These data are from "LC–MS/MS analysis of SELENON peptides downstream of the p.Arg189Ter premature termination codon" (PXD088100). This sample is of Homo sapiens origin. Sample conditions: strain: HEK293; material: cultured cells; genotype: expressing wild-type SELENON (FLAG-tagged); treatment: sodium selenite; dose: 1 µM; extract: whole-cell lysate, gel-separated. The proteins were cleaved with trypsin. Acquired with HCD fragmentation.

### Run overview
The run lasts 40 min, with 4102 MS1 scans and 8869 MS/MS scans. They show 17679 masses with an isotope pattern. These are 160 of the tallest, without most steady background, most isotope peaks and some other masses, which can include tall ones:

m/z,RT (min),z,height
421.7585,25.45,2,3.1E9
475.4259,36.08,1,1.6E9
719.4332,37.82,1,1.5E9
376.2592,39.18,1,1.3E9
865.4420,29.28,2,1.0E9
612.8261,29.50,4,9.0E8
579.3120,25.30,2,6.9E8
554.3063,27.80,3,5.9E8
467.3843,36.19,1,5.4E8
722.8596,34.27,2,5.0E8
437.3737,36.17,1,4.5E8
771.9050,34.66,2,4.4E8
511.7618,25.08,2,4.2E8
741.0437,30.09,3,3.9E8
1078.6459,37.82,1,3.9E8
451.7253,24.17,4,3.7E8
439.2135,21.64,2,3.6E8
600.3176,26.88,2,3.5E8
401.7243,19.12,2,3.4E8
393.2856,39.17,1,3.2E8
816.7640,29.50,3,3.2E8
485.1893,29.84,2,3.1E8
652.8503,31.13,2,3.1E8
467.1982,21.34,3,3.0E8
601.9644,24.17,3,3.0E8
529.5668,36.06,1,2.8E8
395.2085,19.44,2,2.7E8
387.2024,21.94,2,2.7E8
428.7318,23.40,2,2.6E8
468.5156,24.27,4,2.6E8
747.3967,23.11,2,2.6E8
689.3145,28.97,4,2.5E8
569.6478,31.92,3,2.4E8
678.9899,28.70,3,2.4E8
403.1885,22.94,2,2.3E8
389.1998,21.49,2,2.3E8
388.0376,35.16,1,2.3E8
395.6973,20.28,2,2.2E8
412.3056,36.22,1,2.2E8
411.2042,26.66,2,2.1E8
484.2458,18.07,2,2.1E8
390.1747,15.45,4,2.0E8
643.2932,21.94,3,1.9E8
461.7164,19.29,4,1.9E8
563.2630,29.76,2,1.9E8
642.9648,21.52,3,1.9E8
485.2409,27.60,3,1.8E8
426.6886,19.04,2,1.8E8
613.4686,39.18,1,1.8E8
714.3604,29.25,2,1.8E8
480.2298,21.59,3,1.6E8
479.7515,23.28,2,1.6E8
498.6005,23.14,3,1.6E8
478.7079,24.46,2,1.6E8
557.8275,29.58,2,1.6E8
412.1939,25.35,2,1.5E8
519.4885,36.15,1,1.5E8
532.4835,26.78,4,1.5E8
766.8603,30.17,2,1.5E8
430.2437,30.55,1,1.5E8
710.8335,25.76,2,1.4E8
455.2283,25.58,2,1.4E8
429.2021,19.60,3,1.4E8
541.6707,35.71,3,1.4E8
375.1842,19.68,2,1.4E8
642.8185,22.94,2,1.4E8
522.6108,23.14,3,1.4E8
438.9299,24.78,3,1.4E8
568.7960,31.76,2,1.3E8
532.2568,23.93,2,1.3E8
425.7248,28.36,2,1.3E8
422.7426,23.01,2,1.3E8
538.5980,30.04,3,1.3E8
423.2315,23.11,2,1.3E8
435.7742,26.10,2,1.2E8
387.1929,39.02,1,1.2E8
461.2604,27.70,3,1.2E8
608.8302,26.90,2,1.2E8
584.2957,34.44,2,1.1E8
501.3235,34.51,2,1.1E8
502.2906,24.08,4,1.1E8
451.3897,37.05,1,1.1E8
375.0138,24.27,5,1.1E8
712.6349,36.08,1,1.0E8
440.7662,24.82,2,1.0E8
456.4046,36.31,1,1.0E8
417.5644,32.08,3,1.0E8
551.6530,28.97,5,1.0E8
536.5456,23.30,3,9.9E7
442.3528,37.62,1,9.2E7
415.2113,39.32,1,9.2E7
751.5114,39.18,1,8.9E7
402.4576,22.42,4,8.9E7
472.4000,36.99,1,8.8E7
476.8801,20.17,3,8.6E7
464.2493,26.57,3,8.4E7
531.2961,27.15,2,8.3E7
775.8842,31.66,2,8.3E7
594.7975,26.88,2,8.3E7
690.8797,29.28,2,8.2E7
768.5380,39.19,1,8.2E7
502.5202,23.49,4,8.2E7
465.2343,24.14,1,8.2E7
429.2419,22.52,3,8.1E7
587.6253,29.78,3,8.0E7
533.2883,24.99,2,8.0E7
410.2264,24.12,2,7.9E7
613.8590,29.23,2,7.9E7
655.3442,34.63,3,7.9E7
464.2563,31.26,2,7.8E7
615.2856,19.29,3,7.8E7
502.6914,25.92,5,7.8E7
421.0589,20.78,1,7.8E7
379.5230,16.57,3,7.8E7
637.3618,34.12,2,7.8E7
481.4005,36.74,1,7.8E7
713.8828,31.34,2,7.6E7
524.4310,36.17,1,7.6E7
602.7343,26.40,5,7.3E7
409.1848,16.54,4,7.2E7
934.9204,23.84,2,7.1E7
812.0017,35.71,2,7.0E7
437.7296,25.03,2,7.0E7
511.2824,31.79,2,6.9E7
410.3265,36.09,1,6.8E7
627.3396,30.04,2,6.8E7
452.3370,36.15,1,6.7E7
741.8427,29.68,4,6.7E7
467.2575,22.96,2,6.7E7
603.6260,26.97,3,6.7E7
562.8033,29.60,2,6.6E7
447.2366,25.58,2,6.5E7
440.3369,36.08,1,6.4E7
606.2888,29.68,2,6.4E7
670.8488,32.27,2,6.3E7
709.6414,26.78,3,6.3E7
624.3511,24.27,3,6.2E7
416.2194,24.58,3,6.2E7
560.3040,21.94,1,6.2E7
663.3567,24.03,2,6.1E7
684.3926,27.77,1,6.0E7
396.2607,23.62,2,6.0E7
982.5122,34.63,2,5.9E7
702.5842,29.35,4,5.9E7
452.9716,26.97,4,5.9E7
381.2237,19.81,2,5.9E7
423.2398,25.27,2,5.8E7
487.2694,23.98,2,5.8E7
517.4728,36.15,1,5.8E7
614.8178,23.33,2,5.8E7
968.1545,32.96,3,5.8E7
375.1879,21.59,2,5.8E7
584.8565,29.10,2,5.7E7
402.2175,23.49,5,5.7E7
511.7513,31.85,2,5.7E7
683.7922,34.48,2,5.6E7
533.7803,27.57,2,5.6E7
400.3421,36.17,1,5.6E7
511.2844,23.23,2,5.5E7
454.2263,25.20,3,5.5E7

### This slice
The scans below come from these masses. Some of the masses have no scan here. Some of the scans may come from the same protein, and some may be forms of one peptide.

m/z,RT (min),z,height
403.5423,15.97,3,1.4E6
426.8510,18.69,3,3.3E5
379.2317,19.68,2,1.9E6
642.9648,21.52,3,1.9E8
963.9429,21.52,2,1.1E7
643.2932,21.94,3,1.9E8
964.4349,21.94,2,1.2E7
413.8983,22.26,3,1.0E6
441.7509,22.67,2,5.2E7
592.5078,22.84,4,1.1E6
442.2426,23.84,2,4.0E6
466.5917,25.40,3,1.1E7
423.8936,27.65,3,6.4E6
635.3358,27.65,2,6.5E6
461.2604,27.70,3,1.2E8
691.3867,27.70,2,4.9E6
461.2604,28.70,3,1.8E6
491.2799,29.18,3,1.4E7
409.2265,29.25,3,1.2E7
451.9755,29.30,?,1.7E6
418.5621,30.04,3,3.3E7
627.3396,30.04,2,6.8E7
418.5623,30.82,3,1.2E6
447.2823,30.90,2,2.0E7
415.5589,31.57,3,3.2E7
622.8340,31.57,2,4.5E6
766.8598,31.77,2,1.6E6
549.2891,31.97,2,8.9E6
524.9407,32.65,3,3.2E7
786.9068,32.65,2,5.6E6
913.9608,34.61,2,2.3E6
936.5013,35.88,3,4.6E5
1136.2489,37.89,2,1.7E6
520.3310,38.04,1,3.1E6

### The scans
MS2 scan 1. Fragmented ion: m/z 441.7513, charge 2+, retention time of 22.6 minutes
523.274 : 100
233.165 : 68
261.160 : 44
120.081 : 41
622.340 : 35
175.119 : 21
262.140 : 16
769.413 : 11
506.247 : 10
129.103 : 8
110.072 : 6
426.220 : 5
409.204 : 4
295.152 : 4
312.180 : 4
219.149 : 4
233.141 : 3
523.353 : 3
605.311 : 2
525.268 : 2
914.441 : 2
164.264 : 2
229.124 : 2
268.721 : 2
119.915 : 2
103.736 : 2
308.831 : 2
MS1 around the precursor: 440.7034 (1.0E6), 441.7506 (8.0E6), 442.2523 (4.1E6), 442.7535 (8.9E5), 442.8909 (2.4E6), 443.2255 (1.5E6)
Assignments: [(175.119, "y1 +R"), (312.180, "y2 +H"), (426.220, "y3 +N"), (523.274, "y4 +P"), (262.140, "y4(2+)"), (622.340, "y5 +V"), (769.413, "y6 +F"), (261.160, "b2 +LF"), (295.152, "y2-NH3"), (506.247, "y4-NH3"), (605.311, "y5-NH3"), (233.165, "a2"), (110.072, "H immonium"), (120.081, "F immonium")]
Interpretation: LFVPNHR [99%]

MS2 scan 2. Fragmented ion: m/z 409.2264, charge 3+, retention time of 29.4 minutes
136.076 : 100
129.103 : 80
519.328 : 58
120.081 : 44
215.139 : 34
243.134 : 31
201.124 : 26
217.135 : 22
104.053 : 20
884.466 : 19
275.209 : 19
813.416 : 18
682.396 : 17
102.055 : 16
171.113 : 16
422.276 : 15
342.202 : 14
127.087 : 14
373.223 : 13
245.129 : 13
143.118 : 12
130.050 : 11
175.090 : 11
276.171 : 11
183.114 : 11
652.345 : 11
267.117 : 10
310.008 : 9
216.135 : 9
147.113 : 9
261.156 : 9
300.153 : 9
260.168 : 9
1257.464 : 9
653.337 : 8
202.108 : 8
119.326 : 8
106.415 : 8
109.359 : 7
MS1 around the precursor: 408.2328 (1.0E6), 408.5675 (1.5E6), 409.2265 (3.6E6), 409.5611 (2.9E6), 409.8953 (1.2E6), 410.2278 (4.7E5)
Assignments: [(147.113, "y1 +K"), (275.209, "y2 +K"), (422.276, "y3 +F"), (519.328, "y4 +P"), (260.168, "y4(2+)"), (682.396, "y5 +Y"), (884.466, "y7 +AM"), (243.134, "b2 +LE"), (342.202, "b3 +V"), (129.103, "y1-H2O"), (215.139, "a2"), (143.118, "internal VA-CO"), (171.113, "internal VA"), (217.135, "internal PF-CO"), (245.129, "internal PF"), (276.171, "internal FK"), (300.153, "internal EVA"), (373.223, "internal PFK"), (102.055, "E immonium"), (104.053, "M immonium"), (120.081, "F immonium"), (136.076, "Y immonium")]
Interpretation: LEVAMYPFKK [99%]

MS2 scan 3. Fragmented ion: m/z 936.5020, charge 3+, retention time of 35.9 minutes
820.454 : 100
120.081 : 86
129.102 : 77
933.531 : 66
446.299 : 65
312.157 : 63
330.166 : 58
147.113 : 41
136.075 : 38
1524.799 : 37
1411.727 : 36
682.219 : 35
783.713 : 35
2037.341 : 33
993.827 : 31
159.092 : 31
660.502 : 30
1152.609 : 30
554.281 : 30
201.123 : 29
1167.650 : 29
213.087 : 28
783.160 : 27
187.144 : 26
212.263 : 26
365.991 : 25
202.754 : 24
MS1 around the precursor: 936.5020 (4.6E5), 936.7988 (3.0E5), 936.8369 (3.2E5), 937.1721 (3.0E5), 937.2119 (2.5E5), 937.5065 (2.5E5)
Assignments: [(147.113, "y1 +K"), (446.299, "y4 +SLV"), (820.454, "y7 +STW"), (933.531, "y8 +I"), (1167.650, "y10 +SF"), (1411.727, "y12 +N(+0.98)E"), (1524.799, "y13 +L"), (330.166, "b3 +ETV"), (129.102, "y1-H2O"), (213.087, "b2-H2O"), (312.157, "b3-H2O"), (554.281, "b5-H2O"), (1152.609, "b11-H2O"), (201.123, "internal TV"), (120.081, "F immonium"), (159.092, "W immonium")]
Interpretation: ETVLESSPILTLLN(+0.98)ESFISTWSLVK [90%]

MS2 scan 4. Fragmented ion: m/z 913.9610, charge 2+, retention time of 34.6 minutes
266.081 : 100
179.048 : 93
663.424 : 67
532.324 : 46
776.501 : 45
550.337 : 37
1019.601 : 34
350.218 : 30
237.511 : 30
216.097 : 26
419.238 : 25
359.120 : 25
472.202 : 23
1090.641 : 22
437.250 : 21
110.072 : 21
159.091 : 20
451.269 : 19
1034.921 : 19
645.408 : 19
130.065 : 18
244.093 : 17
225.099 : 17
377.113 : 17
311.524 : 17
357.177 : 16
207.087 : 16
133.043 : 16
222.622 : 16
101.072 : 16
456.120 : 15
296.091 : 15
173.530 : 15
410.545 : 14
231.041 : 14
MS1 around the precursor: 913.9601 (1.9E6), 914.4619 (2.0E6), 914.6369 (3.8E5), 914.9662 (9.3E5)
Assignments: [(179.048, "y1 +C(+57.02)"), (266.081, "y2 +S"), (350.218, "b3 +LVH"), (437.250, "b4 +S"), (550.337, "b5 +I"), (663.424, "b6 +L"), (776.501, "b7 +L"), (1019.601, "b9 +WG"), (1090.641, "b10 +A"), (377.113, "y3-NH3"), (419.238, "b4-H2O"), (532.324, "b5-H2O"), (645.408, "b6-H2O"), (207.087, "internal HS-H2O"), (216.097, "internal QS"), (225.099, "internal HS"), (244.093, "internal DQ"), (357.177, "internal GALD"), (359.120, "internal DDQ"), (451.269, "internal HSIL"), (472.202, "internal LDDQ"), (101.072, "Q immonium"), (110.072, "H immonium"), (133.043, "C(cam) immonium"), (159.091, "W immonium")]
Interpretation: LVHSILLWGALDDQSC(+57.02) [99%]

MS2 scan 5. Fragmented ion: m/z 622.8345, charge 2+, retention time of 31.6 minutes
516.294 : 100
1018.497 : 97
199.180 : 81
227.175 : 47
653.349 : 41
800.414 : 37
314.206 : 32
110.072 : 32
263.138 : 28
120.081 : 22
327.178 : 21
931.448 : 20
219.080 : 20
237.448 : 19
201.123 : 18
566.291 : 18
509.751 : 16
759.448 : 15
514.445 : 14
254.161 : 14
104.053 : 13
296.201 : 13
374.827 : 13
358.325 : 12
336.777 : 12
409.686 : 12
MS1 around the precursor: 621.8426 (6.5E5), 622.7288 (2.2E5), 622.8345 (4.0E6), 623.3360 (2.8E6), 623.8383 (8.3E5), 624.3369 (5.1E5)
Assignments: [(263.138, "y2 +PF"), (516.294, "y4 +PR"), (653.349, "y5 +H"), (327.178, "y5(2+)"), (800.414, "y6 +F"), (931.448, "y7 +M"), (1018.497, "y8 +S"), (509.751, "y8(2+)"), (566.291, "y9(2+) +L"), (227.175, "b2 +LL"), (314.206, "b3 +S"), (296.201, "b3-H2O"), (199.180, "a2"), (201.123, "internal LS"), (219.080, "internal SM"), (254.161, "internal PR"), (104.053, "M immonium"), (110.072, "H immonium"), (120.081, "F immonium")]
Interpretation: LLSMFHPRPF [99%]

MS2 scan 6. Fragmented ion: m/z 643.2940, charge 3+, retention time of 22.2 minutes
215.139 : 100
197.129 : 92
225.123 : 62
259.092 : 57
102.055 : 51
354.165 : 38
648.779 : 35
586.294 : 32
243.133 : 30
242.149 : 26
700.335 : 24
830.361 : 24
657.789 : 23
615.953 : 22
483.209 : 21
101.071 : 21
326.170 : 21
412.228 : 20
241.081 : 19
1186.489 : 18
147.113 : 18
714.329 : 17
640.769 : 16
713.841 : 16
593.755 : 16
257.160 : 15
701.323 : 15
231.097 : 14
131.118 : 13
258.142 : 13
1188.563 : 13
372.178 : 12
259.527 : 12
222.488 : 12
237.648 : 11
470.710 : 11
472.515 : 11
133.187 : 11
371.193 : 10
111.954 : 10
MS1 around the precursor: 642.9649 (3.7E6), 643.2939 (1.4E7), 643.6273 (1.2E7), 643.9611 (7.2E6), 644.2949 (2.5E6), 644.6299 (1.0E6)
Assignments: [(147.113, "y1 +K"), (412.228, "y3 +HQ"), (586.294, "y5 +SS"), (701.323, "y6 +N(+0.98)"), (830.361, "y7 +E"), (1186.489, "y10 +NNQ"), (593.755, "y10(2+)"), (657.789, "y11(2+) +Q"), (714.329, "y12(2+) +L"), (243.133, "b2 +EL"), (372.178, "b3 +E"), (257.160, "y2-H2O"), (258.142, "y2-NH3"), (470.710, "y8-H2O(2+)"), (648.779, "y11-H2O(2+)"), (225.123, "b2-H2O"), (354.165, "b3-H2O"), (483.209, "b4-H2O"), (102.055, "a1"), (215.139, "a2"), (231.097, "internal EE-CO"), (241.081, "internal EE-H2O"), (242.149, "internal LQ"), (259.092, "internal EE"), (371.193, "internal ELQ"), (101.071, "Q immonium")]
Interpretation: ELEELQNNQEN(+0.98)SSHQK [85%]

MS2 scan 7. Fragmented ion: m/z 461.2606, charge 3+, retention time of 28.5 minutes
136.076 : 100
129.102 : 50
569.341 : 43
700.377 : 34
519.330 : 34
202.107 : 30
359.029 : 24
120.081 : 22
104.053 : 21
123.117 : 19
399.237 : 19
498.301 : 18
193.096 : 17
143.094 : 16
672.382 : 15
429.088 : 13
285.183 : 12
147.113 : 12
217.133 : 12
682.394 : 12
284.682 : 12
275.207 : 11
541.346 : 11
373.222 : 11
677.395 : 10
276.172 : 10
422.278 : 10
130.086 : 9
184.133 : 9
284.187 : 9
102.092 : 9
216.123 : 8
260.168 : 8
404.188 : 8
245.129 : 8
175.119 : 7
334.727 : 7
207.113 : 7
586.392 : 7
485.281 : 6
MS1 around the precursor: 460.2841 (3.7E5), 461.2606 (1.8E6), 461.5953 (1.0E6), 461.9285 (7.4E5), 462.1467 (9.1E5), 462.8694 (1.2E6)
Against scan 2, the neutral mass is about 156.10 Da heavier. Recurring here: that scan's y1, y2, y3, y4, y4(2+) and y5. Shifted by that mass: that scan's b2 to 399.237 (b3 here), b3 to 498.301 (b4 here).
Assignments: [(147.113, "y1 +K"), (275.207, "y2 +K"), (422.278, "y3 +F"), (519.330, "y4 +P"), (260.168, "y4(2+)"), (682.394, "y5 +Y"), (399.237, "b3 +RLE"), (498.301, "b4 +V"), (569.341, "b5 +A"), (700.377, "b6 +M"), (129.102, "y1-H2O"), (130.086, "y1-NH3"), (276.172, "b5-H2O(2+)"), (541.346, "a5"), (672.382, "a6"), (217.133, "internal PF-CO"), (245.129, "internal PF"), (373.222, "internal PFK"), (104.053, "M immonium"), (120.081, "F immonium"), (136.076, "Y immonium")]
Interpretation: RLEVAMYPFKK [99%]

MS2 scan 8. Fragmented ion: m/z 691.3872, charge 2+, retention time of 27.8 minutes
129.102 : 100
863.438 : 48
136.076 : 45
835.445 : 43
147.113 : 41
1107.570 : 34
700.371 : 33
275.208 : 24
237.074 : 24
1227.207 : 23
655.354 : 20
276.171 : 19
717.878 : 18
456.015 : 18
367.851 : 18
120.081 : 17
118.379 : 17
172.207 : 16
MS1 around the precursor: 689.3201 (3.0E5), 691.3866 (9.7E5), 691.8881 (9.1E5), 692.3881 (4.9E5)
The same neutral mass as scan 7, at another charge. Recurring here: that scan's b6, y1 and y2.
Assignments: [(147.113, "y1 +K"), (275.208, "y2 +K"), (700.371, "b6"), (863.438, "b7 +Y"), (1107.570, "b9 +PF"), (129.102, "y1-H2O"), (276.171, "b5-H2O(2+)"), (835.445, "a7"), (120.081, "F immonium"), (136.076, "Y immonium")]
Interpretation: RLEVAMYPFKK [90%]

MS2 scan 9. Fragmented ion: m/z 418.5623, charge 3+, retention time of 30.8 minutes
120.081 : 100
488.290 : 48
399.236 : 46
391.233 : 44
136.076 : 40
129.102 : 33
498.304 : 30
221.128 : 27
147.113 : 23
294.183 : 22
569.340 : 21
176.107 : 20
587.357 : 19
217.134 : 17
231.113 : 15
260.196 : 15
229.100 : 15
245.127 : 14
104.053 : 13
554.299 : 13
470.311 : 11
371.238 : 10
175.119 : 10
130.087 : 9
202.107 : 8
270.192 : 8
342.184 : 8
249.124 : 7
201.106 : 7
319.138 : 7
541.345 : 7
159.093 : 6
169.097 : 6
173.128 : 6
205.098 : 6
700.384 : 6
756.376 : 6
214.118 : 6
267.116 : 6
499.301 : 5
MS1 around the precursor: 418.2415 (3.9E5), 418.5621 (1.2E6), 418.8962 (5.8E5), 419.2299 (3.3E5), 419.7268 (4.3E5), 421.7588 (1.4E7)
Against scan 7, the neutral mass is about 128.09 Da lighter. Shared peaks include that scan's b3, b4, b5, b6 and y1. Moved by the same mass: scan 7's y3 to 294.183 (y2 here), y4 to 391.233 (y3 here), y5 to 554.299 (y4 here).
Assignments: [(147.113, "y1 +K"), (294.183, "y2 +F"), (391.233, "y3 +P"), (554.299, "y4 +Y"), (756.376, "y6 +AM"), (270.192, "b2 +RL"), (399.236, "b3 +E"), (498.304, "b4 +V"), (569.340, "b5 +A"), (700.384, "b6 +M"), (129.102, "y1-H2O"), (130.087, "y1-NH3"), (342.184, "b6-NH3(2+)"), (371.238, "a3"), (470.311, "a4"), (541.345, "a5"), (217.134, "internal PF-CO"), (245.127, "internal PF"), (104.053, "M immonium"), (120.081, "F immonium"), (136.076, "Y immonium")]
Interpretation: RLEVAMYPFK [99%]

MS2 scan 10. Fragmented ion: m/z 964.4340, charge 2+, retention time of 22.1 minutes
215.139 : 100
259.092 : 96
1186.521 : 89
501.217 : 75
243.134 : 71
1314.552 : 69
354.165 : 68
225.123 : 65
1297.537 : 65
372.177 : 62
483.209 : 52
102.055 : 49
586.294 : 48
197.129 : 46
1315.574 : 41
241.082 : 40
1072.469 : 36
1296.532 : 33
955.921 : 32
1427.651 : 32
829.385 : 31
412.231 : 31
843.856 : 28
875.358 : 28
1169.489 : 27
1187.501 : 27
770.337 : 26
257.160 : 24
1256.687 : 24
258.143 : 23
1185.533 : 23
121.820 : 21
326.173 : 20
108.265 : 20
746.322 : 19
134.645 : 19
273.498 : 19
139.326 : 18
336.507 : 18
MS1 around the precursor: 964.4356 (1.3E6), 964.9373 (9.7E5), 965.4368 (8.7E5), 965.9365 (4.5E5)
The same neutral mass as scan 6, in a different charge state and at about the same time. Shared peaks include that scan's b2, b3, y3 and y5.
Assignments: [(412.231, "y3 +HQK"), (586.294, "y5 +SS"), (1072.469, "y9"), (1186.521, "y10 +N"), (1314.552, "y11 +Q"), (1427.651, "y12 +L"), (243.134, "b2 +EL"), (372.177, "b3 +E"), (501.217, "b4 +E"), (257.160, "y2-H2O"), (258.143, "y2-NH3"), (1169.489, "y10-NH3"), (1297.537, "y11-NH3"), (770.337, "y13-NH3(2+)"), (225.123, "b2-H2O"), (354.165, "b3-H2O"), (483.209, "b4-H2O"), (102.055, "a1"), (215.139, "a2"), (955.921, "parent-NH3(2+)"), (241.082, "internal EE-H2O"), (259.092, "internal EE")]
Interpretation: ELEELQNNQEN(+0.98)SSHQK [55%]; or ELEELQNN(+0.98)QENSSHQK [30%]; or ELEELQNNQ(+0.98)ENSSHQK [10%]
The fragments leave the site open.

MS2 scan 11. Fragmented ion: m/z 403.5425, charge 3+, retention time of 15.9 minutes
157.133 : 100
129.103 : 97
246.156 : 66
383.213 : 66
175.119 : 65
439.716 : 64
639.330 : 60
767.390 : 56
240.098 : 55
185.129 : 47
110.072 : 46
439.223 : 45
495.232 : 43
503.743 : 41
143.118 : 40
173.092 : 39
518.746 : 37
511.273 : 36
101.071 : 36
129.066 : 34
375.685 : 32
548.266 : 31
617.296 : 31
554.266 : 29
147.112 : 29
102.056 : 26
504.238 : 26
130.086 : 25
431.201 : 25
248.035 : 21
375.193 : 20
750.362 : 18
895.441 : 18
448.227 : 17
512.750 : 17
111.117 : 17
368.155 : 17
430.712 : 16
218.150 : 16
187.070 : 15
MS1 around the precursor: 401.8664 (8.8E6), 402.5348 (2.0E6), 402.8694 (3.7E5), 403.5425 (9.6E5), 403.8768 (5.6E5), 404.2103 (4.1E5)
Assignments: [(175.119, "y1 +R"), (246.156, "y2 +A"), (383.213, "y3 +H"), (511.273, "y4 +Q"), (639.330, "y5 +Q"), (767.390, "y6 +Q"), (895.441, "y7 +Q"), (448.227, "y7(2+)"), (512.750, "y8(2+) +E"), (548.266, "y9(2+) +A"), (185.129, "b2 +LA"), (750.362, "y6-NH3"), (375.685, "y6-NH3(2+)"), (439.716, "y7-NH3(2+)"), (503.743, "y8-H2O(2+)"), (504.238, "y8-NH3(2+)"), (157.133, "a2"), (101.071, "Q immonium"), (102.056, "E immonium"), (110.072, "H immonium")]
Interpretation: LAEQQQQHAR [99%]

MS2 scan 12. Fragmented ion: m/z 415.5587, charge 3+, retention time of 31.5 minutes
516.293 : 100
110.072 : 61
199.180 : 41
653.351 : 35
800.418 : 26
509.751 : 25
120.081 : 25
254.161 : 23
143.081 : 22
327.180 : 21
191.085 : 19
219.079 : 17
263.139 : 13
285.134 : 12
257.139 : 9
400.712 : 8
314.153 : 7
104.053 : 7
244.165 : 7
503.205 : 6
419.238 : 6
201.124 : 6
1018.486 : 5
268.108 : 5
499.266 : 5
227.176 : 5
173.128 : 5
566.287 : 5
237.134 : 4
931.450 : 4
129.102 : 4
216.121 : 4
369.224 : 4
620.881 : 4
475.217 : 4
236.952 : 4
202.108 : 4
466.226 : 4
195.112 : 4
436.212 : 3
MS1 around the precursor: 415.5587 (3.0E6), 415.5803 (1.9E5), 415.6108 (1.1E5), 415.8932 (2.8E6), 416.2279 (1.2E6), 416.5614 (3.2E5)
Same neutral mass as scan 5, in a different charge state and at about the same time. The peaks in common include scan 5's y4, y5, y5(2+), y6, y7, y8, y8(2+) and y9(2+).
Assignments: [(263.139, "y2 +PF"), (419.238, "y3 +R"), (516.293, "y4 +P"), (653.351, "y5 +H"), (327.180, "y5(2+)"), (800.418, "y6 +F"), (400.712, "y6(2+)"), (931.450, "y7 +M"), (466.226, "y7(2+)"), (1018.486, "y8 +S"), (509.751, "y8(2+)"), (566.287, "y9(2+) +L"), (227.176, "b2 +LL"), (499.266, "y4-NH3"), (199.180, "a2"), (173.128, "internal LS-CO"), (191.085, "internal SM-CO"), (201.124, "internal LS"), (219.079, "internal SM"), (254.161, "internal PR"), (257.139, "internal FH-CO"), (285.134, "internal FH"), (503.205, "internal SMFH"), (104.053, "M immonium"), (110.072, "H immonium"), (120.081, "F immonium")]
Interpretation: LLSMFHPRPF [99%]

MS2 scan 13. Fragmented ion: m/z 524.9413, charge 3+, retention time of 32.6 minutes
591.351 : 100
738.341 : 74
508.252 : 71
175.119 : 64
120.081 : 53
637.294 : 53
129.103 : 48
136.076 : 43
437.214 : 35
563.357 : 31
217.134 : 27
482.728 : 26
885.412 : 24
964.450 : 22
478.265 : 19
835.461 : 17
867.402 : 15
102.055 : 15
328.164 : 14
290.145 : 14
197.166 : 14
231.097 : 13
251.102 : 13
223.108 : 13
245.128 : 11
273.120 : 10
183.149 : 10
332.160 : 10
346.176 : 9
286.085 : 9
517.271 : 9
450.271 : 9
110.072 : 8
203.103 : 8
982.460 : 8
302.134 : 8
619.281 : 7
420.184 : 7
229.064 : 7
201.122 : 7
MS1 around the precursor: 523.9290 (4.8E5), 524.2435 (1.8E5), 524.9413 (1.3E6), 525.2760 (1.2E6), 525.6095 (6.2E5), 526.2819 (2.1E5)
Assignments: [(175.119, "y1 +R"), (290.145, "y2 +D"), (437.214, "y3 +F"), (508.252, "y4 +A"), (637.294, "y5 +E"), (738.341, "y6 +T"), (885.412, "y7 +F"), (982.460, "y8 +P"), (478.265, "b4"), (591.351, "b5 +L"), (835.461, "b7 +PF"), (273.120, "y2-NH3"), (420.184, "y3-NH3"), (619.281, "y5-H2O"), (867.402, "y7-H2O"), (964.450, "y8-H2O"), (482.728, "y8-H2O(2+)"), (450.271, "a4"), (563.357, "a5"), (203.103, "internal TE-CO"), (217.134, "internal PF-CO"), (223.108, "internal SY-CO"), (231.097, "internal TE"), (245.128, "internal PF"), (251.102, "internal SY"), (302.134, "internal TEA"), (328.164, "internal PFT-H2O"), (346.176, "internal PFT"), (102.055, "E immonium"), (120.081, "F immonium"), (136.076, "Y immonium")]
Interpretation: KVSYLPFTEAFDR [99%]

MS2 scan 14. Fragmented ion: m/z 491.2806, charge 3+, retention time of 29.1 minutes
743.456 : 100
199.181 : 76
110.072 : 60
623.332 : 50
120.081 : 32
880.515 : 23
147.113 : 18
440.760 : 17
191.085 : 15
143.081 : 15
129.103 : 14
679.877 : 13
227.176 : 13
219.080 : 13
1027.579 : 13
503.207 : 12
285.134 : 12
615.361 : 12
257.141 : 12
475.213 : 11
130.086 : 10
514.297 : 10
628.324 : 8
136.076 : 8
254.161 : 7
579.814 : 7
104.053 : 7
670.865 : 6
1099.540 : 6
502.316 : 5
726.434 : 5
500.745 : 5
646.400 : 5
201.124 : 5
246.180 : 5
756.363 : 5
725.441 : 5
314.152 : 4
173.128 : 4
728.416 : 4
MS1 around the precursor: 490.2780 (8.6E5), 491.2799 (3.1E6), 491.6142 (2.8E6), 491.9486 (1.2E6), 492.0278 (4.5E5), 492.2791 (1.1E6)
Relative to scan 5, the neutral mass is about 227.17 Da heavier. Recurring here: that scan's b2. Shifted by that mass, divided by the ion's charge: that scan's y4 to 743.456 (y6 here), y5 to 880.515 (y7 here), y5(2+) to 440.760 (y7(2+) here), y6 to 1027.579 (y8 here), y8(2+) to 623.332 (y10(2+) here).
Assignments: [(147.113, "y1 +K"), (246.180, "y2 +V"), (646.400, "y5 +RPF"), (743.456, "y6 +P"), (880.515, "y7 +H"), (440.760, "y7(2+)"), (1027.579, "y8 +F"), (514.297, "y8(2+)"), (579.814, "y9(2+) +M"), (623.332, "y10(2+) +S"), (679.877, "y11(2+) +L"), (227.176, "b2 +LL"), (129.103, "y1-H2O"), (130.086, "y1-NH3"), (726.434, "y6-NH3"), (670.865, "y11-H2O(2+)"), (199.181, "a2"), (173.128, "internal LS-CO"), (191.085, "internal SM-CO"), (201.124, "internal LS"), (219.080, "internal SM"), (254.161, "internal PR"), (257.141, "internal FH-CO"), (285.134, "internal FH"), (503.207, "internal SMFH"), (104.053, "M immonium"), (110.072, "H immonium"), (120.081, "F immonium")]
Interpretation: LLSMFHPRPFVK [99%]

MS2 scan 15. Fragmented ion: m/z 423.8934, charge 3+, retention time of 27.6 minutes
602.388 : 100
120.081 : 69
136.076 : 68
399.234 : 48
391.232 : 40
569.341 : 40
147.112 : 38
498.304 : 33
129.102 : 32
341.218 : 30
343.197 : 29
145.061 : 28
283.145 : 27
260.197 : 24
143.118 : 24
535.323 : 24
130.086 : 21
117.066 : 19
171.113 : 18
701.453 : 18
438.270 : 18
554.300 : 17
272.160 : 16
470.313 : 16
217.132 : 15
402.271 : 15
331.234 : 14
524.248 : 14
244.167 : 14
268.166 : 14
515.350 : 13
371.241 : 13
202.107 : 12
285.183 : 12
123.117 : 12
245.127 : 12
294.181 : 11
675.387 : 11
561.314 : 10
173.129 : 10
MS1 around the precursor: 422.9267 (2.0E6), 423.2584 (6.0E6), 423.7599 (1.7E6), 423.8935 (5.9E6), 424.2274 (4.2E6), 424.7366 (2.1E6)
Compared with scan 9, the neutral mass is about 15.99 Da heavier. Recurring here: that scan's b3, b4, b5, y1, y2, y3 and y4.
Assignments: [(147.112, "y1 +K"), (294.181, "y2 +F"), (391.232, "y3 +P"), (554.300, "y4 +Y"), (399.234, "b3 +RLE"), (498.304, "b4 +V"), (569.341, "b5 +A"), (129.102, "y1-H2O"), (130.086, "y1-NH3"), (371.241, "a3"), (120.081, "F immonium"), (136.076, "Y immonium")]
Interpretation: RLEVAM(+15.99)YPFK [99%]

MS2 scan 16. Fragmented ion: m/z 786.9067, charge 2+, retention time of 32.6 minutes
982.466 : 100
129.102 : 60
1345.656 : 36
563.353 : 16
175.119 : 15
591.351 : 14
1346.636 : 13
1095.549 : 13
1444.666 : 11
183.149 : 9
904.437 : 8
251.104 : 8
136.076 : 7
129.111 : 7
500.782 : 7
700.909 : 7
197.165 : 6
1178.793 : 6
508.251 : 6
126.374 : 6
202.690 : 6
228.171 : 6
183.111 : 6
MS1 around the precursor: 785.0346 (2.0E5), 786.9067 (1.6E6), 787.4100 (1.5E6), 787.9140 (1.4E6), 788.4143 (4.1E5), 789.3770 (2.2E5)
Same neutral mass as scan 13, at another charge and at about the same time. Shared peaks include scan 13's b5, y1, y4 and y8.
Assignments: [(175.119, "y1 +R"), (508.251, "y4 +AFD"), (982.466, "y8"), (1095.549, "y9 +L"), (1345.656, "y11 +SY"), (228.171, "b2 +KV"), (591.351, "b5 +SYL"), (563.353, "a5"), (251.104, "internal SY"), (136.076, "Y immonium")]
Interpretation: KVSYLPFTEAFDR [90%]

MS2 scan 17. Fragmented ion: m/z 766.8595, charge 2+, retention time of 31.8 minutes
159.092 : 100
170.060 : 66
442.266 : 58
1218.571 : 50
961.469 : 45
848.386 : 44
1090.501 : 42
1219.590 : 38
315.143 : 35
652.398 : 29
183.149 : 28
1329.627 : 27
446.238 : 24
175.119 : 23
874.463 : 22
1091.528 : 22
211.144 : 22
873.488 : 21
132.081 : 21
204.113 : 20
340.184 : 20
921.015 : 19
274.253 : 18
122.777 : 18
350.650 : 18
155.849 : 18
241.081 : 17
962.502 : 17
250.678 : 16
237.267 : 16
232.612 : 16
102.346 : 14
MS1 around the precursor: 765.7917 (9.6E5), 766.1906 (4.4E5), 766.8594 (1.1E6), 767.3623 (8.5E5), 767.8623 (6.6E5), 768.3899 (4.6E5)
Assignments: [(175.119, "y1 +R"), (446.238, "y4 +EAA"), (848.386, "y7 +SWE"), (961.469, "y8 +L"), (1090.501, "y9 +E"), (1218.571, "y10 +Q"), (315.143, "b2 +WQ"), (159.092, "W immonium")]
Interpretation: WQQELSWEEAAR [99%]

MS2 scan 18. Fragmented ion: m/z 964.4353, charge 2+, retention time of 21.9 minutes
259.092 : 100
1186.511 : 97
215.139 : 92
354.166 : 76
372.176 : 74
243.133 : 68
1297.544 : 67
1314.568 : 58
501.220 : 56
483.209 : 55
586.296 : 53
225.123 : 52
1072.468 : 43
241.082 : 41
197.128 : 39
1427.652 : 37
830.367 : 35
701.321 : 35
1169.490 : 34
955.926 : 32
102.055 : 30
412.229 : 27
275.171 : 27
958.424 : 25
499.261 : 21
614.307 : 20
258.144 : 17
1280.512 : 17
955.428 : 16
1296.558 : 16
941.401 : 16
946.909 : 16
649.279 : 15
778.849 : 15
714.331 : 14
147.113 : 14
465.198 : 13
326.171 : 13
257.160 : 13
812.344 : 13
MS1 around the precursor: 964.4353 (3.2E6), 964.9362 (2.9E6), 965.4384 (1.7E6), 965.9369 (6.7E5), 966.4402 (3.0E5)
The same neutral mass as scan 6, at another charge and at about the same time. The peaks in common include that scan's b3, y1, y3, y5, y6, y7, y10 and y12(2+).
Assignments: [(147.113, "y1 +K"), (275.171, "y2 +Q"), (412.229, "y3 +H"), (499.261, "y4 +S"), (586.296, "y5 +S"), (701.321, "y6 +N(+0.98)"), (830.367, "y7 +E"), (958.424, "y8 +Q"), (1072.468, "y9 +N"), (1186.511, "y10 +N"), (1314.568, "y11 +Q"), (1427.652, "y12 +L"), (714.331, "y12(2+)"), (778.849, "y13(2+) +E"), (243.133, "b2 +EL"), (372.176, "b3 +E"), (501.220, "b4 +E"), (614.307, "b5 +L"), (257.160, "y2-H2O"), (258.144, "y2-NH3"), (941.401, "y8-NH3"), (1169.490, "y10-NH3"), (1296.558, "y11-H2O"), (1297.544, "y11-NH3"), (649.279, "y11-NH3(2+)"), (225.123, "b2-H2O"), (354.166, "b3-H2O"), (483.209, "b4-H2O"), (102.055, "a1"), (215.139, "a2"), (955.428, "parent-H2O(2+)"), (955.926, "parent-NH3(2+)"), (241.082, "internal EE-H2O"), (259.092, "internal EE")]
Interpretation: ELEELQNNQEN(+0.98)SSHQK [99%]

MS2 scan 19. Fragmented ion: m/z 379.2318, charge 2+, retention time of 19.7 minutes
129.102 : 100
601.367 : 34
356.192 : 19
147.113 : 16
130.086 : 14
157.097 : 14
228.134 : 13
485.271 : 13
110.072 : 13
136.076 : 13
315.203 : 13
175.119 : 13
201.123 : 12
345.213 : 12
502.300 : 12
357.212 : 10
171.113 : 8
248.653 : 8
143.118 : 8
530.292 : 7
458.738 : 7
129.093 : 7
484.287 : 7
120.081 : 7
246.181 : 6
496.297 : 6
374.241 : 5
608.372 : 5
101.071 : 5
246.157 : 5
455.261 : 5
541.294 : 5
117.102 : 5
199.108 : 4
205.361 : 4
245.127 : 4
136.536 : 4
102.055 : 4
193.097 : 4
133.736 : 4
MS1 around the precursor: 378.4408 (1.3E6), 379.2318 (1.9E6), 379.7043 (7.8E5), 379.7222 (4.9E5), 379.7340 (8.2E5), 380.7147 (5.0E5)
Assignments: [(147.113, "y1 +K"), (246.181, "y2 +V"), (374.241, "y3 +Q"), (502.300, "y4 +Q"), (601.367, "y5 +V"), (157.097, "b2 +GV"), (130.086, "y1-NH3"), (357.212, "y3-NH3"), (484.287, "y4-H2O"), (485.271, "y4-NH3"), (129.102, "a2"), (228.134, "internal VQ"), (356.192, "internal VQQ"), (455.261, "internal VVQQ"), (101.071, "Q immonium")]
Interpretation: GVVQQVK [99%]

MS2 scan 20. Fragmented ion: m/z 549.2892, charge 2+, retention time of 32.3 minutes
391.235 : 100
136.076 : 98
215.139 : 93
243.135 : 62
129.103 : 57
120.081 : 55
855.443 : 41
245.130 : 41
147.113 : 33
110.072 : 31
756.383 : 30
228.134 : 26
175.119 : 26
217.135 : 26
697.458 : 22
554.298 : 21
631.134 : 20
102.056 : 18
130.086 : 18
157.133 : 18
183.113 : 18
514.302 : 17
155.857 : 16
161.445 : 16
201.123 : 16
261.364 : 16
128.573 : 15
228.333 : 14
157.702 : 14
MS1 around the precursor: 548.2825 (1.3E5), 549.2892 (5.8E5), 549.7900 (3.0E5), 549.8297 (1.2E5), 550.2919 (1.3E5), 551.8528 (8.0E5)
Compared with scan 2, this peptide measures about 128.09 Da lighter. The peaks in common include scan 2's b2 and y1. Shifted by that mass: that scan's y4 to 391.235 (y3 here), y5 to 554.298 (y4 here), y7 to 756.383 (y6 here).
Assignments: [(147.113, "y1 +K"), (391.235, "y3 +PF"), (554.298, "y4 +Y"), (756.383, "y6 +AM"), (855.443, "y7 +V"), (243.135, "b2 +LE"), (129.103, "y1-H2O"), (130.086, "y1-NH3"), (215.139, "a2"), (217.135, "internal PF-CO"), (245.130, "internal PF"), (102.056, "E immonium"), (120.081, "F immonium"), (136.076, "Y immonium")]
Interpretation: LEVAMYPFK [99%]

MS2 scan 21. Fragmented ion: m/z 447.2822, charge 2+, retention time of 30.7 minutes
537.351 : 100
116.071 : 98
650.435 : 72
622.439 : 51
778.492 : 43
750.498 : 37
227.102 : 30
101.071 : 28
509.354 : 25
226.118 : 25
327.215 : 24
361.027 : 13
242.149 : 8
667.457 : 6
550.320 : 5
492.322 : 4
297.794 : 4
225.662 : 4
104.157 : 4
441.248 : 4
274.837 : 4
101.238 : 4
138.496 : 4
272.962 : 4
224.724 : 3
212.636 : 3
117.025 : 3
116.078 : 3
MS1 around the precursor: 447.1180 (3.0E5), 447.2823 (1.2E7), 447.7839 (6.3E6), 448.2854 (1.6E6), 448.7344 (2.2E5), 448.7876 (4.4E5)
Assignments: [(116.071, "y1 +P"), (327.215, "b3 +RGL"), (212.636, "b4(2+) +P"), (537.351, "b5 +L"), (650.435, "b6 +L"), (778.492, "b7 +Q"), (226.118, "y2-H2O"), (227.102, "y2-NH3"), (550.320, "y5-NH3"), (509.354, "a5"), (622.439, "a6"), (750.498, "a7"), (242.149, "internal LQ"), (101.071, "Q immonium")]
Interpretation: RGLPLLQP [99%]

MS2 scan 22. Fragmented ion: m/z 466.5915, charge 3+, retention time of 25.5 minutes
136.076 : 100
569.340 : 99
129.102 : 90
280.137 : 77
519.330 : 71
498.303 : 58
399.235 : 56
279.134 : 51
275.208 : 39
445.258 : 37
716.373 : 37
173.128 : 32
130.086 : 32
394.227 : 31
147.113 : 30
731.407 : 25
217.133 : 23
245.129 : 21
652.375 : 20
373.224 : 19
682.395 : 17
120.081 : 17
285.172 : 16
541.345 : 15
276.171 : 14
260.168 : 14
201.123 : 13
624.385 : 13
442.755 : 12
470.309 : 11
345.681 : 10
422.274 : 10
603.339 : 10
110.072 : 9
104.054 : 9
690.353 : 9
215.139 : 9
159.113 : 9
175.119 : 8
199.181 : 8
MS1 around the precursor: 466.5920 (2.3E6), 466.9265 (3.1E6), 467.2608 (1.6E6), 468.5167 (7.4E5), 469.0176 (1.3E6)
Relative to scan 7, the neutral mass is about 15.99 Da heavier. The peaks in common include that scan's b4, b5, y1, y2, y3, y4, y4(2+) and y5. Shifted by that mass: scan 7's b6 to 716.373.
Assignments: [(147.113, "y1 +K"), (275.208, "y2 +K"), (422.274, "y3 +F"), (519.330, "y4 +P"), (260.168, "y4(2+)"), (682.395, "y5 +Y"), (399.235, "b3 +RLE"), (498.303, "b4 +V"), (569.340, "b5 +A"), (285.172, "b5(2+)"), (716.373, "b6 +M(+15.99)"), (129.102, "y1-H2O"), (130.086, "y1-NH3"), (276.171, "b5-H2O(2+)"), (652.375, "b6-CH4SO"), (470.309, "a4"), (541.345, "a5"), (445.258, "parent-CH4SO(3+)"), (217.133, "internal PF-CO"), (245.129, "internal PF"), (373.224, "internal PFK"), (104.054, "M immonium"), (120.081, "F immonium"), (136.076, "Y immonium")]
Interpretation: RLEVAM(+15.99)YPFKK [99%]

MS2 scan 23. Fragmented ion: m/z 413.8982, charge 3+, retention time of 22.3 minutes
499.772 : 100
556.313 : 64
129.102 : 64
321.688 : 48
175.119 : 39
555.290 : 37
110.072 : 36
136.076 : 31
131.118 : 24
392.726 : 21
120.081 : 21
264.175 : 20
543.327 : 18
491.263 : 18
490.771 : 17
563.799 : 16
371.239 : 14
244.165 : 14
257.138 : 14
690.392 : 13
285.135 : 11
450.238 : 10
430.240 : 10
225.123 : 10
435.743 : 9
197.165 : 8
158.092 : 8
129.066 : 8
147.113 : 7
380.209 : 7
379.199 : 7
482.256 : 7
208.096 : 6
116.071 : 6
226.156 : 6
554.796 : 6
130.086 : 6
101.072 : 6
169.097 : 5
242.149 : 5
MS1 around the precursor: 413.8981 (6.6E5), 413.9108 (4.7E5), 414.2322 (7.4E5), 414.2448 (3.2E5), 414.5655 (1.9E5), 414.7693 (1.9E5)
Assignments: [(175.119, "y1 +R"), (371.239, "y3 +PV"), (264.175, "y4(2+) +R"), (321.688, "y5(2+) +D"), (379.199, "y6(2+) +D"), (435.743, "y7(2+) +L"), (499.772, "y8(2+) +Q"), (563.799, "y9(2+) +Q"), (242.149, "b2 +LQ"), (158.092, "y1-NH3"), (490.771, "y8-H2O(2+)"), (491.263, "y8-NH3(2+)"), (554.796, "y9-H2O(2+)"), (555.290, "y9-NH3(2+)"), (225.123, "b2-NH3"), (101.072, "Q immonium")]
Interpretation: LQQLDDRPVR [99%]

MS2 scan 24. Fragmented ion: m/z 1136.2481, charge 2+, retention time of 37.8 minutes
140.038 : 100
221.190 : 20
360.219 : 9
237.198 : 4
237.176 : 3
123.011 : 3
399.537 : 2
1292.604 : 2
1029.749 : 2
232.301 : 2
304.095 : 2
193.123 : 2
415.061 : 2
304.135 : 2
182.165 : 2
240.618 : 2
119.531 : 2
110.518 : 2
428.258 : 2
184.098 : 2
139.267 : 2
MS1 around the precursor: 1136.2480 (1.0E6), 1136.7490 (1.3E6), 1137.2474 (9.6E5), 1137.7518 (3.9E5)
Assignments: -
Interpretation: unassigned

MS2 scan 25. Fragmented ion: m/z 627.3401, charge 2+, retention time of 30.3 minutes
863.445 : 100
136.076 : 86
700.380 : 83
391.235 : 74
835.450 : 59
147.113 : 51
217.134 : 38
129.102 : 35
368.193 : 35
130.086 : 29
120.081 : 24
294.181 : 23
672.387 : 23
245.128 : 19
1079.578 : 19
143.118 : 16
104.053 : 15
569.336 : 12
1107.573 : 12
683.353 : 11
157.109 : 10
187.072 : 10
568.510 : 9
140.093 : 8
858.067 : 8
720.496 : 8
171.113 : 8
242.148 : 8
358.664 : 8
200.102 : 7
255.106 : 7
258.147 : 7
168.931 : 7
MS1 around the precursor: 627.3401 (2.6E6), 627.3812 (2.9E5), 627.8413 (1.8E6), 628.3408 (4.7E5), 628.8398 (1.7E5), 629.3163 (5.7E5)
The same neutral mass as scan 9, in a different charge state and at about the same time. The peaks in common include that scan's b5, b6, y1, y2 and y3.
Assignments: [(147.113, "y1 +K"), (294.181, "y2 +F"), (391.235, "y3 +P"), (569.336, "b5"), (700.380, "b6 +M"), (863.445, "b7 +Y"), (1107.573, "b9 +PF"), (129.102, "y1-H2O"), (130.086, "y1-NH3"), (683.353, "b6-NH3"), (672.387, "a6"), (835.450, "a7"), (143.118, "internal VA-CO"), (171.113, "internal VA"), (217.134, "internal PF-CO"), (245.128, "internal PF"), (104.053, "M immonium"), (120.081, "F immonium"), (136.076, "Y immonium")]
Interpretation: RLEVAMYPFK [99%]

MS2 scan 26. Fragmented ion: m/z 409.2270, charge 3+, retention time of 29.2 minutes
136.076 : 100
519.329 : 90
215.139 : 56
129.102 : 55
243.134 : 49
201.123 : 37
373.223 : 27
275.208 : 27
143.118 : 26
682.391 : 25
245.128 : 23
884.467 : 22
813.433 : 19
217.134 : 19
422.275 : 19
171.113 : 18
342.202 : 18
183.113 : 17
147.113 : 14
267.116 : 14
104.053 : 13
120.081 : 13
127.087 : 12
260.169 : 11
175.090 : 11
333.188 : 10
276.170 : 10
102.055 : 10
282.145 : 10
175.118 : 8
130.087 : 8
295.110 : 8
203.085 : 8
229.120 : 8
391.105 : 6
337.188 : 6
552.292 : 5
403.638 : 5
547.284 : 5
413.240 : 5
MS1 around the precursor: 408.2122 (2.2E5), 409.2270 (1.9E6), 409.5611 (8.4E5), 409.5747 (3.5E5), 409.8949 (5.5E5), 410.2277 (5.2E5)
Same precursor as scan 2 and at about the same time. Shared peaks include that scan's b3, y1, y2, y3, y4, y4(2+), y5 and y7.
Assignments: [(147.113, "y1 +K"), (275.208, "y2 +K"), (422.275, "y3 +F"), (519.329, "y4 +P"), (260.169, "y4(2+)"), (682.391, "y5 +Y"), (813.433, "y6 +M"), (884.467, "y7 +A"), (243.134, "b2 +LE"), (342.202, "b3 +V"), (413.240, "b4 +A"), (129.102, "y1-H2O"), (130.087, "y1-NH3"), (333.188, "y5-NH3(2+)"), (215.139, "a2"), (143.118, "internal VA-CO"), (171.113, "internal VA"), (175.090, "internal AM-CO"), (201.123, "internal EV-CO"), (203.085, "internal AM"), (217.134, "internal PF-CO"), (229.120, "internal EV"), (245.128, "internal PF"), (267.116, "internal MY-CO"), (276.170, "internal FK"), (295.110, "internal MY"), (373.223, "internal PFK"), (102.055, "E immonium"), (104.053, "M immonium"), (120.081, "F immonium"), (136.076, "Y immonium")]
Interpretation: LEVAMYPFKK [99%]

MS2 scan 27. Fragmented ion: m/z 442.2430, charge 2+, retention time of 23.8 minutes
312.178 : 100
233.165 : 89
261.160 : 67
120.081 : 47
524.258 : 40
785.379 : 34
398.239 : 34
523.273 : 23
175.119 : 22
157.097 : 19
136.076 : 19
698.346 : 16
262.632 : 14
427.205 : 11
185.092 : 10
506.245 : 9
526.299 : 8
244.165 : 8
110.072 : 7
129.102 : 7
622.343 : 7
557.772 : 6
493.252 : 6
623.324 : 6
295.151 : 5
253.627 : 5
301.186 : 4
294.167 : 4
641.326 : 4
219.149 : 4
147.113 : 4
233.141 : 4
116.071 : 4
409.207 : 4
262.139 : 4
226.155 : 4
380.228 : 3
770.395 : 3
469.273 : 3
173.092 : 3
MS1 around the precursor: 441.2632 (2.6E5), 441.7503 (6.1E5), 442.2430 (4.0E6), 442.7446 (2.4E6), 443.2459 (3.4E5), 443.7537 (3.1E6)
Against scan 1, the neutral mass is about 0.98 Da heavier. Shared peaks include scan 1's b2, y1 and y2. Shifted by that mass, divided by the ion's charge: that scan's y3 to 427.205, y4 to 524.258, y4(2+) to 262.632, y5 to 623.324, y6 to 770.395.
Assignments: [(175.119, "y1 +R"), (312.178, "y2 +H"), (427.205, "y3 +N(+0.98)"), (524.258, "y4 +P"), (262.632, "y4(2+)"), (623.324, "y5 +V"), (770.395, "y6 +F"), (261.160, "b2 +LF"), (294.167, "y2-H2O"), (295.151, "y2-NH3"), (506.245, "y4-H2O"), (233.165, "a2"), (110.072, "H immonium"), (120.081, "F immonium")]
Interpretation: LFVPN(+0.98)HR [99%]

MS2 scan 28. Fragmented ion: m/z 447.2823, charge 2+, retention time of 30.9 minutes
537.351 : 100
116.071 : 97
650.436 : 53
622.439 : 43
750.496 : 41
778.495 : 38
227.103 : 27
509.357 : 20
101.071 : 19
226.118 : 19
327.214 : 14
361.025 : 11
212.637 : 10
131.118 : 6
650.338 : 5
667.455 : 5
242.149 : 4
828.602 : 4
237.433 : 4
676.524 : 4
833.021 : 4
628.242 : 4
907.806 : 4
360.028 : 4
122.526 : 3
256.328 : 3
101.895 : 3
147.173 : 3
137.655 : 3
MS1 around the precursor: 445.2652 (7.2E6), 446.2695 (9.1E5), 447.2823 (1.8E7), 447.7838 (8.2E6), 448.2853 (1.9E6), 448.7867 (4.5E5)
Same precursor as scan 21 and at about the same time. Shared peaks include scan 21's b3, b4(2+), b5, b6, b7 and y1.
Assignments: [(116.071, "y1 +P"), (327.214, "b3 +RGL"), (212.637, "b4(2+) +P"), (537.351, "b5 +L"), (650.436, "b6 +L"), (778.495, "b7 +Q"), (226.118, "y2-H2O"), (227.103, "y2-NH3"), (509.357, "a5"), (622.439, "a6"), (750.496, "a7"), (242.149, "internal LQ"), (101.071, "Q immonium")]
Interpretation: RGLPLLQP [99%]

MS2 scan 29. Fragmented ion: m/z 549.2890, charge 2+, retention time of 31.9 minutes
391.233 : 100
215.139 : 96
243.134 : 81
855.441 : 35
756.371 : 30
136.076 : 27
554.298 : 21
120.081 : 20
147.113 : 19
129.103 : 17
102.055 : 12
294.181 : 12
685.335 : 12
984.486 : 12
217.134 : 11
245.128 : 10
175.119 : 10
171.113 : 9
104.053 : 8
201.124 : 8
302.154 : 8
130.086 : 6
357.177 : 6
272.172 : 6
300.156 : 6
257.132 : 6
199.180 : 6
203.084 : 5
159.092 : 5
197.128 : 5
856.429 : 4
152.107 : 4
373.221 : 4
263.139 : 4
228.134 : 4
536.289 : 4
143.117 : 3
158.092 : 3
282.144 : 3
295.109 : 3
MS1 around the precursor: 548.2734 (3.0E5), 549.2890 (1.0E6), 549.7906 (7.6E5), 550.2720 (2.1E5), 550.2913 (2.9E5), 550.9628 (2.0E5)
Same precursor as scan 20 and at about the same time. Recurring here: scan 20's b2, y1, y3, y4, y6 and y7.
Assignments: [(147.113, "y1 +K"), (294.181, "y2 +F"), (391.233, "y3 +P"), (554.298, "y4 +Y"), (685.335, "y5 +M"), (756.371, "y6 +A"), (855.441, "y7 +V"), (984.486, "y8 +E"), (243.134, "b2 +LE"), (129.103, "y1-H2O"), (130.086, "y1-NH3"), (373.221, "y3-H2O"), (536.289, "y4-H2O"), (215.139, "a2"), (143.117, "internal VA-CO"), (171.113, "internal VA"), (203.084, "internal AM"), (217.134, "internal PF-CO"), (245.128, "internal PF"), (282.144, "internal EVA-H2O"), (295.109, "internal MY"), (300.156, "internal EVA"), (302.154, "internal VAM"), (102.055, "E immonium"), (104.053, "M immonium"), (120.081, "F immonium"), (136.076, "Y immonium")]
Interpretation: LEVAMYPFK [99%]

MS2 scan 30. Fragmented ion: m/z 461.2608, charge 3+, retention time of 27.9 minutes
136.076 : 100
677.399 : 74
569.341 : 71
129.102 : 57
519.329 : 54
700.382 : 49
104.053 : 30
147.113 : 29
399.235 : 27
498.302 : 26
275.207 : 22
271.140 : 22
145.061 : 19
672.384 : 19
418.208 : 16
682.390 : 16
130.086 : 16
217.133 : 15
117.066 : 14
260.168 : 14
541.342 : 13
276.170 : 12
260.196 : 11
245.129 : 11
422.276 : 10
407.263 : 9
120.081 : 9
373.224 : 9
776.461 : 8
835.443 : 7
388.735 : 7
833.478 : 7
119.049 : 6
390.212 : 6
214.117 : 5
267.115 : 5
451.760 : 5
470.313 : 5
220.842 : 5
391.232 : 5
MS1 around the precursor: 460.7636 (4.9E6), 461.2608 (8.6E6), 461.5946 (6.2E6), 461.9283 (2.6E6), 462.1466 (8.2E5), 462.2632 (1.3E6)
Same precursor as scan 7. Recurring here: scan 7's b5, b6, y1, y2, y3, y4, y4(2+) and y5.
Assignments: [(147.113, "y1 +K"), (275.207, "y2 +K"), (422.276, "y3 +F"), (519.329, "y4 +P"), (260.168, "y4(2+)"), (682.390, "y5 +Y"), (399.235, "b3 +RLE"), (498.302, "b4 +V"), (569.341, "b5 +A"), (700.382, "b6 +M"), (129.102, "y1-H2O"), (130.086, "y1-NH3"), (276.170, "b5-H2O(2+)"), (541.342, "a5"), (672.384, "a6"), (217.133, "internal PF-CO"), (245.129, "internal PF"), (373.224, "internal PFK"), (104.053, "M immonium"), (120.081, "F immonium"), (136.076, "Y immonium")]
Interpretation: RLEVAMYPFKK [99%]

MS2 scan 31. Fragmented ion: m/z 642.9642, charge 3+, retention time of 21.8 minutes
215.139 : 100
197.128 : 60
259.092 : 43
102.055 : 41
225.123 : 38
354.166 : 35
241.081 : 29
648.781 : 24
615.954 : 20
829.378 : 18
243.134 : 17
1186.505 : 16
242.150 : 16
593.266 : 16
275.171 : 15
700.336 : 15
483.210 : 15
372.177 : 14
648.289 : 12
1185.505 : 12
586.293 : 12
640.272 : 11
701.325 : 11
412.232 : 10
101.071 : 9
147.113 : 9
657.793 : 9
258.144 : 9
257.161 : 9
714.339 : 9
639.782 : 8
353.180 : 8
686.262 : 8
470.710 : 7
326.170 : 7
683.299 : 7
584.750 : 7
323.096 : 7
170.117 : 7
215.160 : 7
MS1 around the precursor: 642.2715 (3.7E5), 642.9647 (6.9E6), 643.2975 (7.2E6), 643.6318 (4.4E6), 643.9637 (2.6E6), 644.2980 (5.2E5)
Compared with scan 18, the neutral mass is about 0.99 Da lighter. Shared peaks include that scan's b2, b3, y1, y2, y3 and y5. Shifted by that mass: that scan's y6 to 700.336, y7 to 829.378.
Assignments: [(147.113, "y1 +K"), (275.171, "y2 +Q"), (412.232, "y3 +H"), (586.293, "y5 +SS"), (700.336, "y6 +N"), (829.378, "y7 +E"), (593.266, "y10(2+) +NNQ"), (243.134, "b2 +EL"), (372.177, "b3 +E"), (257.161, "y2-H2O"), (258.144, "y2-NH3"), (470.710, "y8-NH3(2+)"), (584.750, "y10-NH3(2+)"), (648.289, "y11-H2O(2+)"), (648.781, "y11-NH3(2+)"), (225.123, "b2-H2O"), (354.166, "b3-H2O"), (483.210, "b4-H2O"), (102.055, "a1"), (215.139, "a2"), (241.081, "internal EE-H2O"), (242.150, "internal LQ"), (259.092, "internal EE"), (101.071, "Q immonium")]
Interpretation: ELEELQNNQENSSHQK [99%]

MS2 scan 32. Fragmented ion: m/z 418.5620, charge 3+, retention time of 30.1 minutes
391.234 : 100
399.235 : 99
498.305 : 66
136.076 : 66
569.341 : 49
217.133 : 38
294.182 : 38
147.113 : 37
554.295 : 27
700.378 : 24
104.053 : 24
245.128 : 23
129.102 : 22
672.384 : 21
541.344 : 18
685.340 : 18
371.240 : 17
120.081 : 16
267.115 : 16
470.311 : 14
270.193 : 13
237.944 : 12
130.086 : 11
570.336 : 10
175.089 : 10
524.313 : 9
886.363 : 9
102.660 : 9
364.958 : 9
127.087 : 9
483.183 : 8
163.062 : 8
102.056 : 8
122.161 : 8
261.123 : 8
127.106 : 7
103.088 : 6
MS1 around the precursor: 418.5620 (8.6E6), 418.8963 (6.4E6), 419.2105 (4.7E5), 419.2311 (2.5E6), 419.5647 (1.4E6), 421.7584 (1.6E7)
The same precursor as scan 9. Shared peaks include scan 9's b3, b4, b5, b6, y1, y2, y3 and y4.
Assignments: [(147.113, "y1 +K"), (294.182, "y2 +F"), (391.234, "y3 +P"), (554.295, "y4 +Y"), (685.340, "y5 +M"), (270.193, "b2 +RL"), (399.235, "b3 +E"), (498.305, "b4 +V"), (569.341, "b5 +A"), (700.378, "b6 +M"), (129.102, "y1-H2O"), (130.086, "y1-NH3"), (127.087, "b2-NH3(2+)"), (371.240, "a3"), (470.311, "a4"), (541.344, "a5"), (672.384, "a6"), (217.133, "internal PF-CO"), (245.128, "internal PF"), (261.123, "internal YP"), (102.056, "E immonium"), (104.053, "M immonium"), (120.081, "F immonium"), (136.076, "Y immonium")]
Interpretation: RLEVAMYPFK [99%]

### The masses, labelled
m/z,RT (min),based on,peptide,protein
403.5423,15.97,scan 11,LAEQQQQHAR,CEP72
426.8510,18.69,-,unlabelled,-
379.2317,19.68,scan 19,GVVQQVK,CENPB
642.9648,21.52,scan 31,ELEELQNNQENSSHQK,SELENON
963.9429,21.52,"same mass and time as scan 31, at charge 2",ELEELQNNQENSSHQK,SELENON
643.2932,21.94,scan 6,ELEELQNNQEN(+0.98)SSHQK,SELENON
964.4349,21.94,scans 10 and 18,ELEELQNNQEN(+0.98)SSHQK,SELENON
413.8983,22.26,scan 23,LQQLDDRPVR,CEP72
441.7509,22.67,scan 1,LFVPNHR,SELENON
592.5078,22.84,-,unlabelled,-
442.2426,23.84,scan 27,LFVPN(+0.98)HR,SELENON
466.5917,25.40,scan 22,RLEVAM(+15.99)YPFKK,SELENON
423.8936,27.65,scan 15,RLEVAM(+15.99)YPFK,SELENON
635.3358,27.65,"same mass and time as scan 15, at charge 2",RLEVAM(+15.99)YPFK,SELENON
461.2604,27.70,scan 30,RLEVAMYPFKK,SELENON
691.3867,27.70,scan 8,RLEVAMYPFKK,SELENON
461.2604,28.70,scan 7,RLEVAMYPFKK,SELENON
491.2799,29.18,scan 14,LLSMFHPRPFVK,SELENON
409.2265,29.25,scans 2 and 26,LEVAMYPFKK,SELENON
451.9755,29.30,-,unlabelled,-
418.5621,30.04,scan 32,RLEVAMYPFK,SELENON
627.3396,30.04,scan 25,RLEVAMYPFK,SELENON
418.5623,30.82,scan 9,RLEVAMYPFK,SELENON
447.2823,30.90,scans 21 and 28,RGLPLLQP,SELENON
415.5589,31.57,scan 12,LLSMFHPRPF,SELENON
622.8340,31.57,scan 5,LLSMFHPRPF,SELENON
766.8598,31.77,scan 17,WQQELSWEEAAR,SELENON
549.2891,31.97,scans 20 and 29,LEVAMYPFK,SELENON
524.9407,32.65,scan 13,KVSYLPFTEAFDR,SELENON
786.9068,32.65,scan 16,KVSYLPFTEAFDR,SELENON
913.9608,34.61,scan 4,LVHSILLWGALDDQSC(+57.02),SELENON
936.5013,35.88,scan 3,ETVLESSPILTLLN(+0.98)ESFISTWSLVK,SELENON
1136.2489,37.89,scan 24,unlabelled,-
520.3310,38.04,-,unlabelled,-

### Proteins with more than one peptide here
- Scans 1, 2, 3, 4, 5, 6, 7, 8, 9, 10, 12, 13, 14, 15, 16, 17, 18, 20, 21, 22, 25, 26, 27, 28, 29, 30, 31 and 32: 13 peptides of Selenoprotein N (SELENON, Q9NZV5). These scans cover residues 255-266, 331-337, 405-439, 446-461, 470-510 and 583-590 of its 590 residues.
- Scans 11 and 23: 2 peptides of Centrosomal protein of 72 kDa (CEP72, Q9P209). These scans cover residues 131-140 and 488-497 of its 647 residues.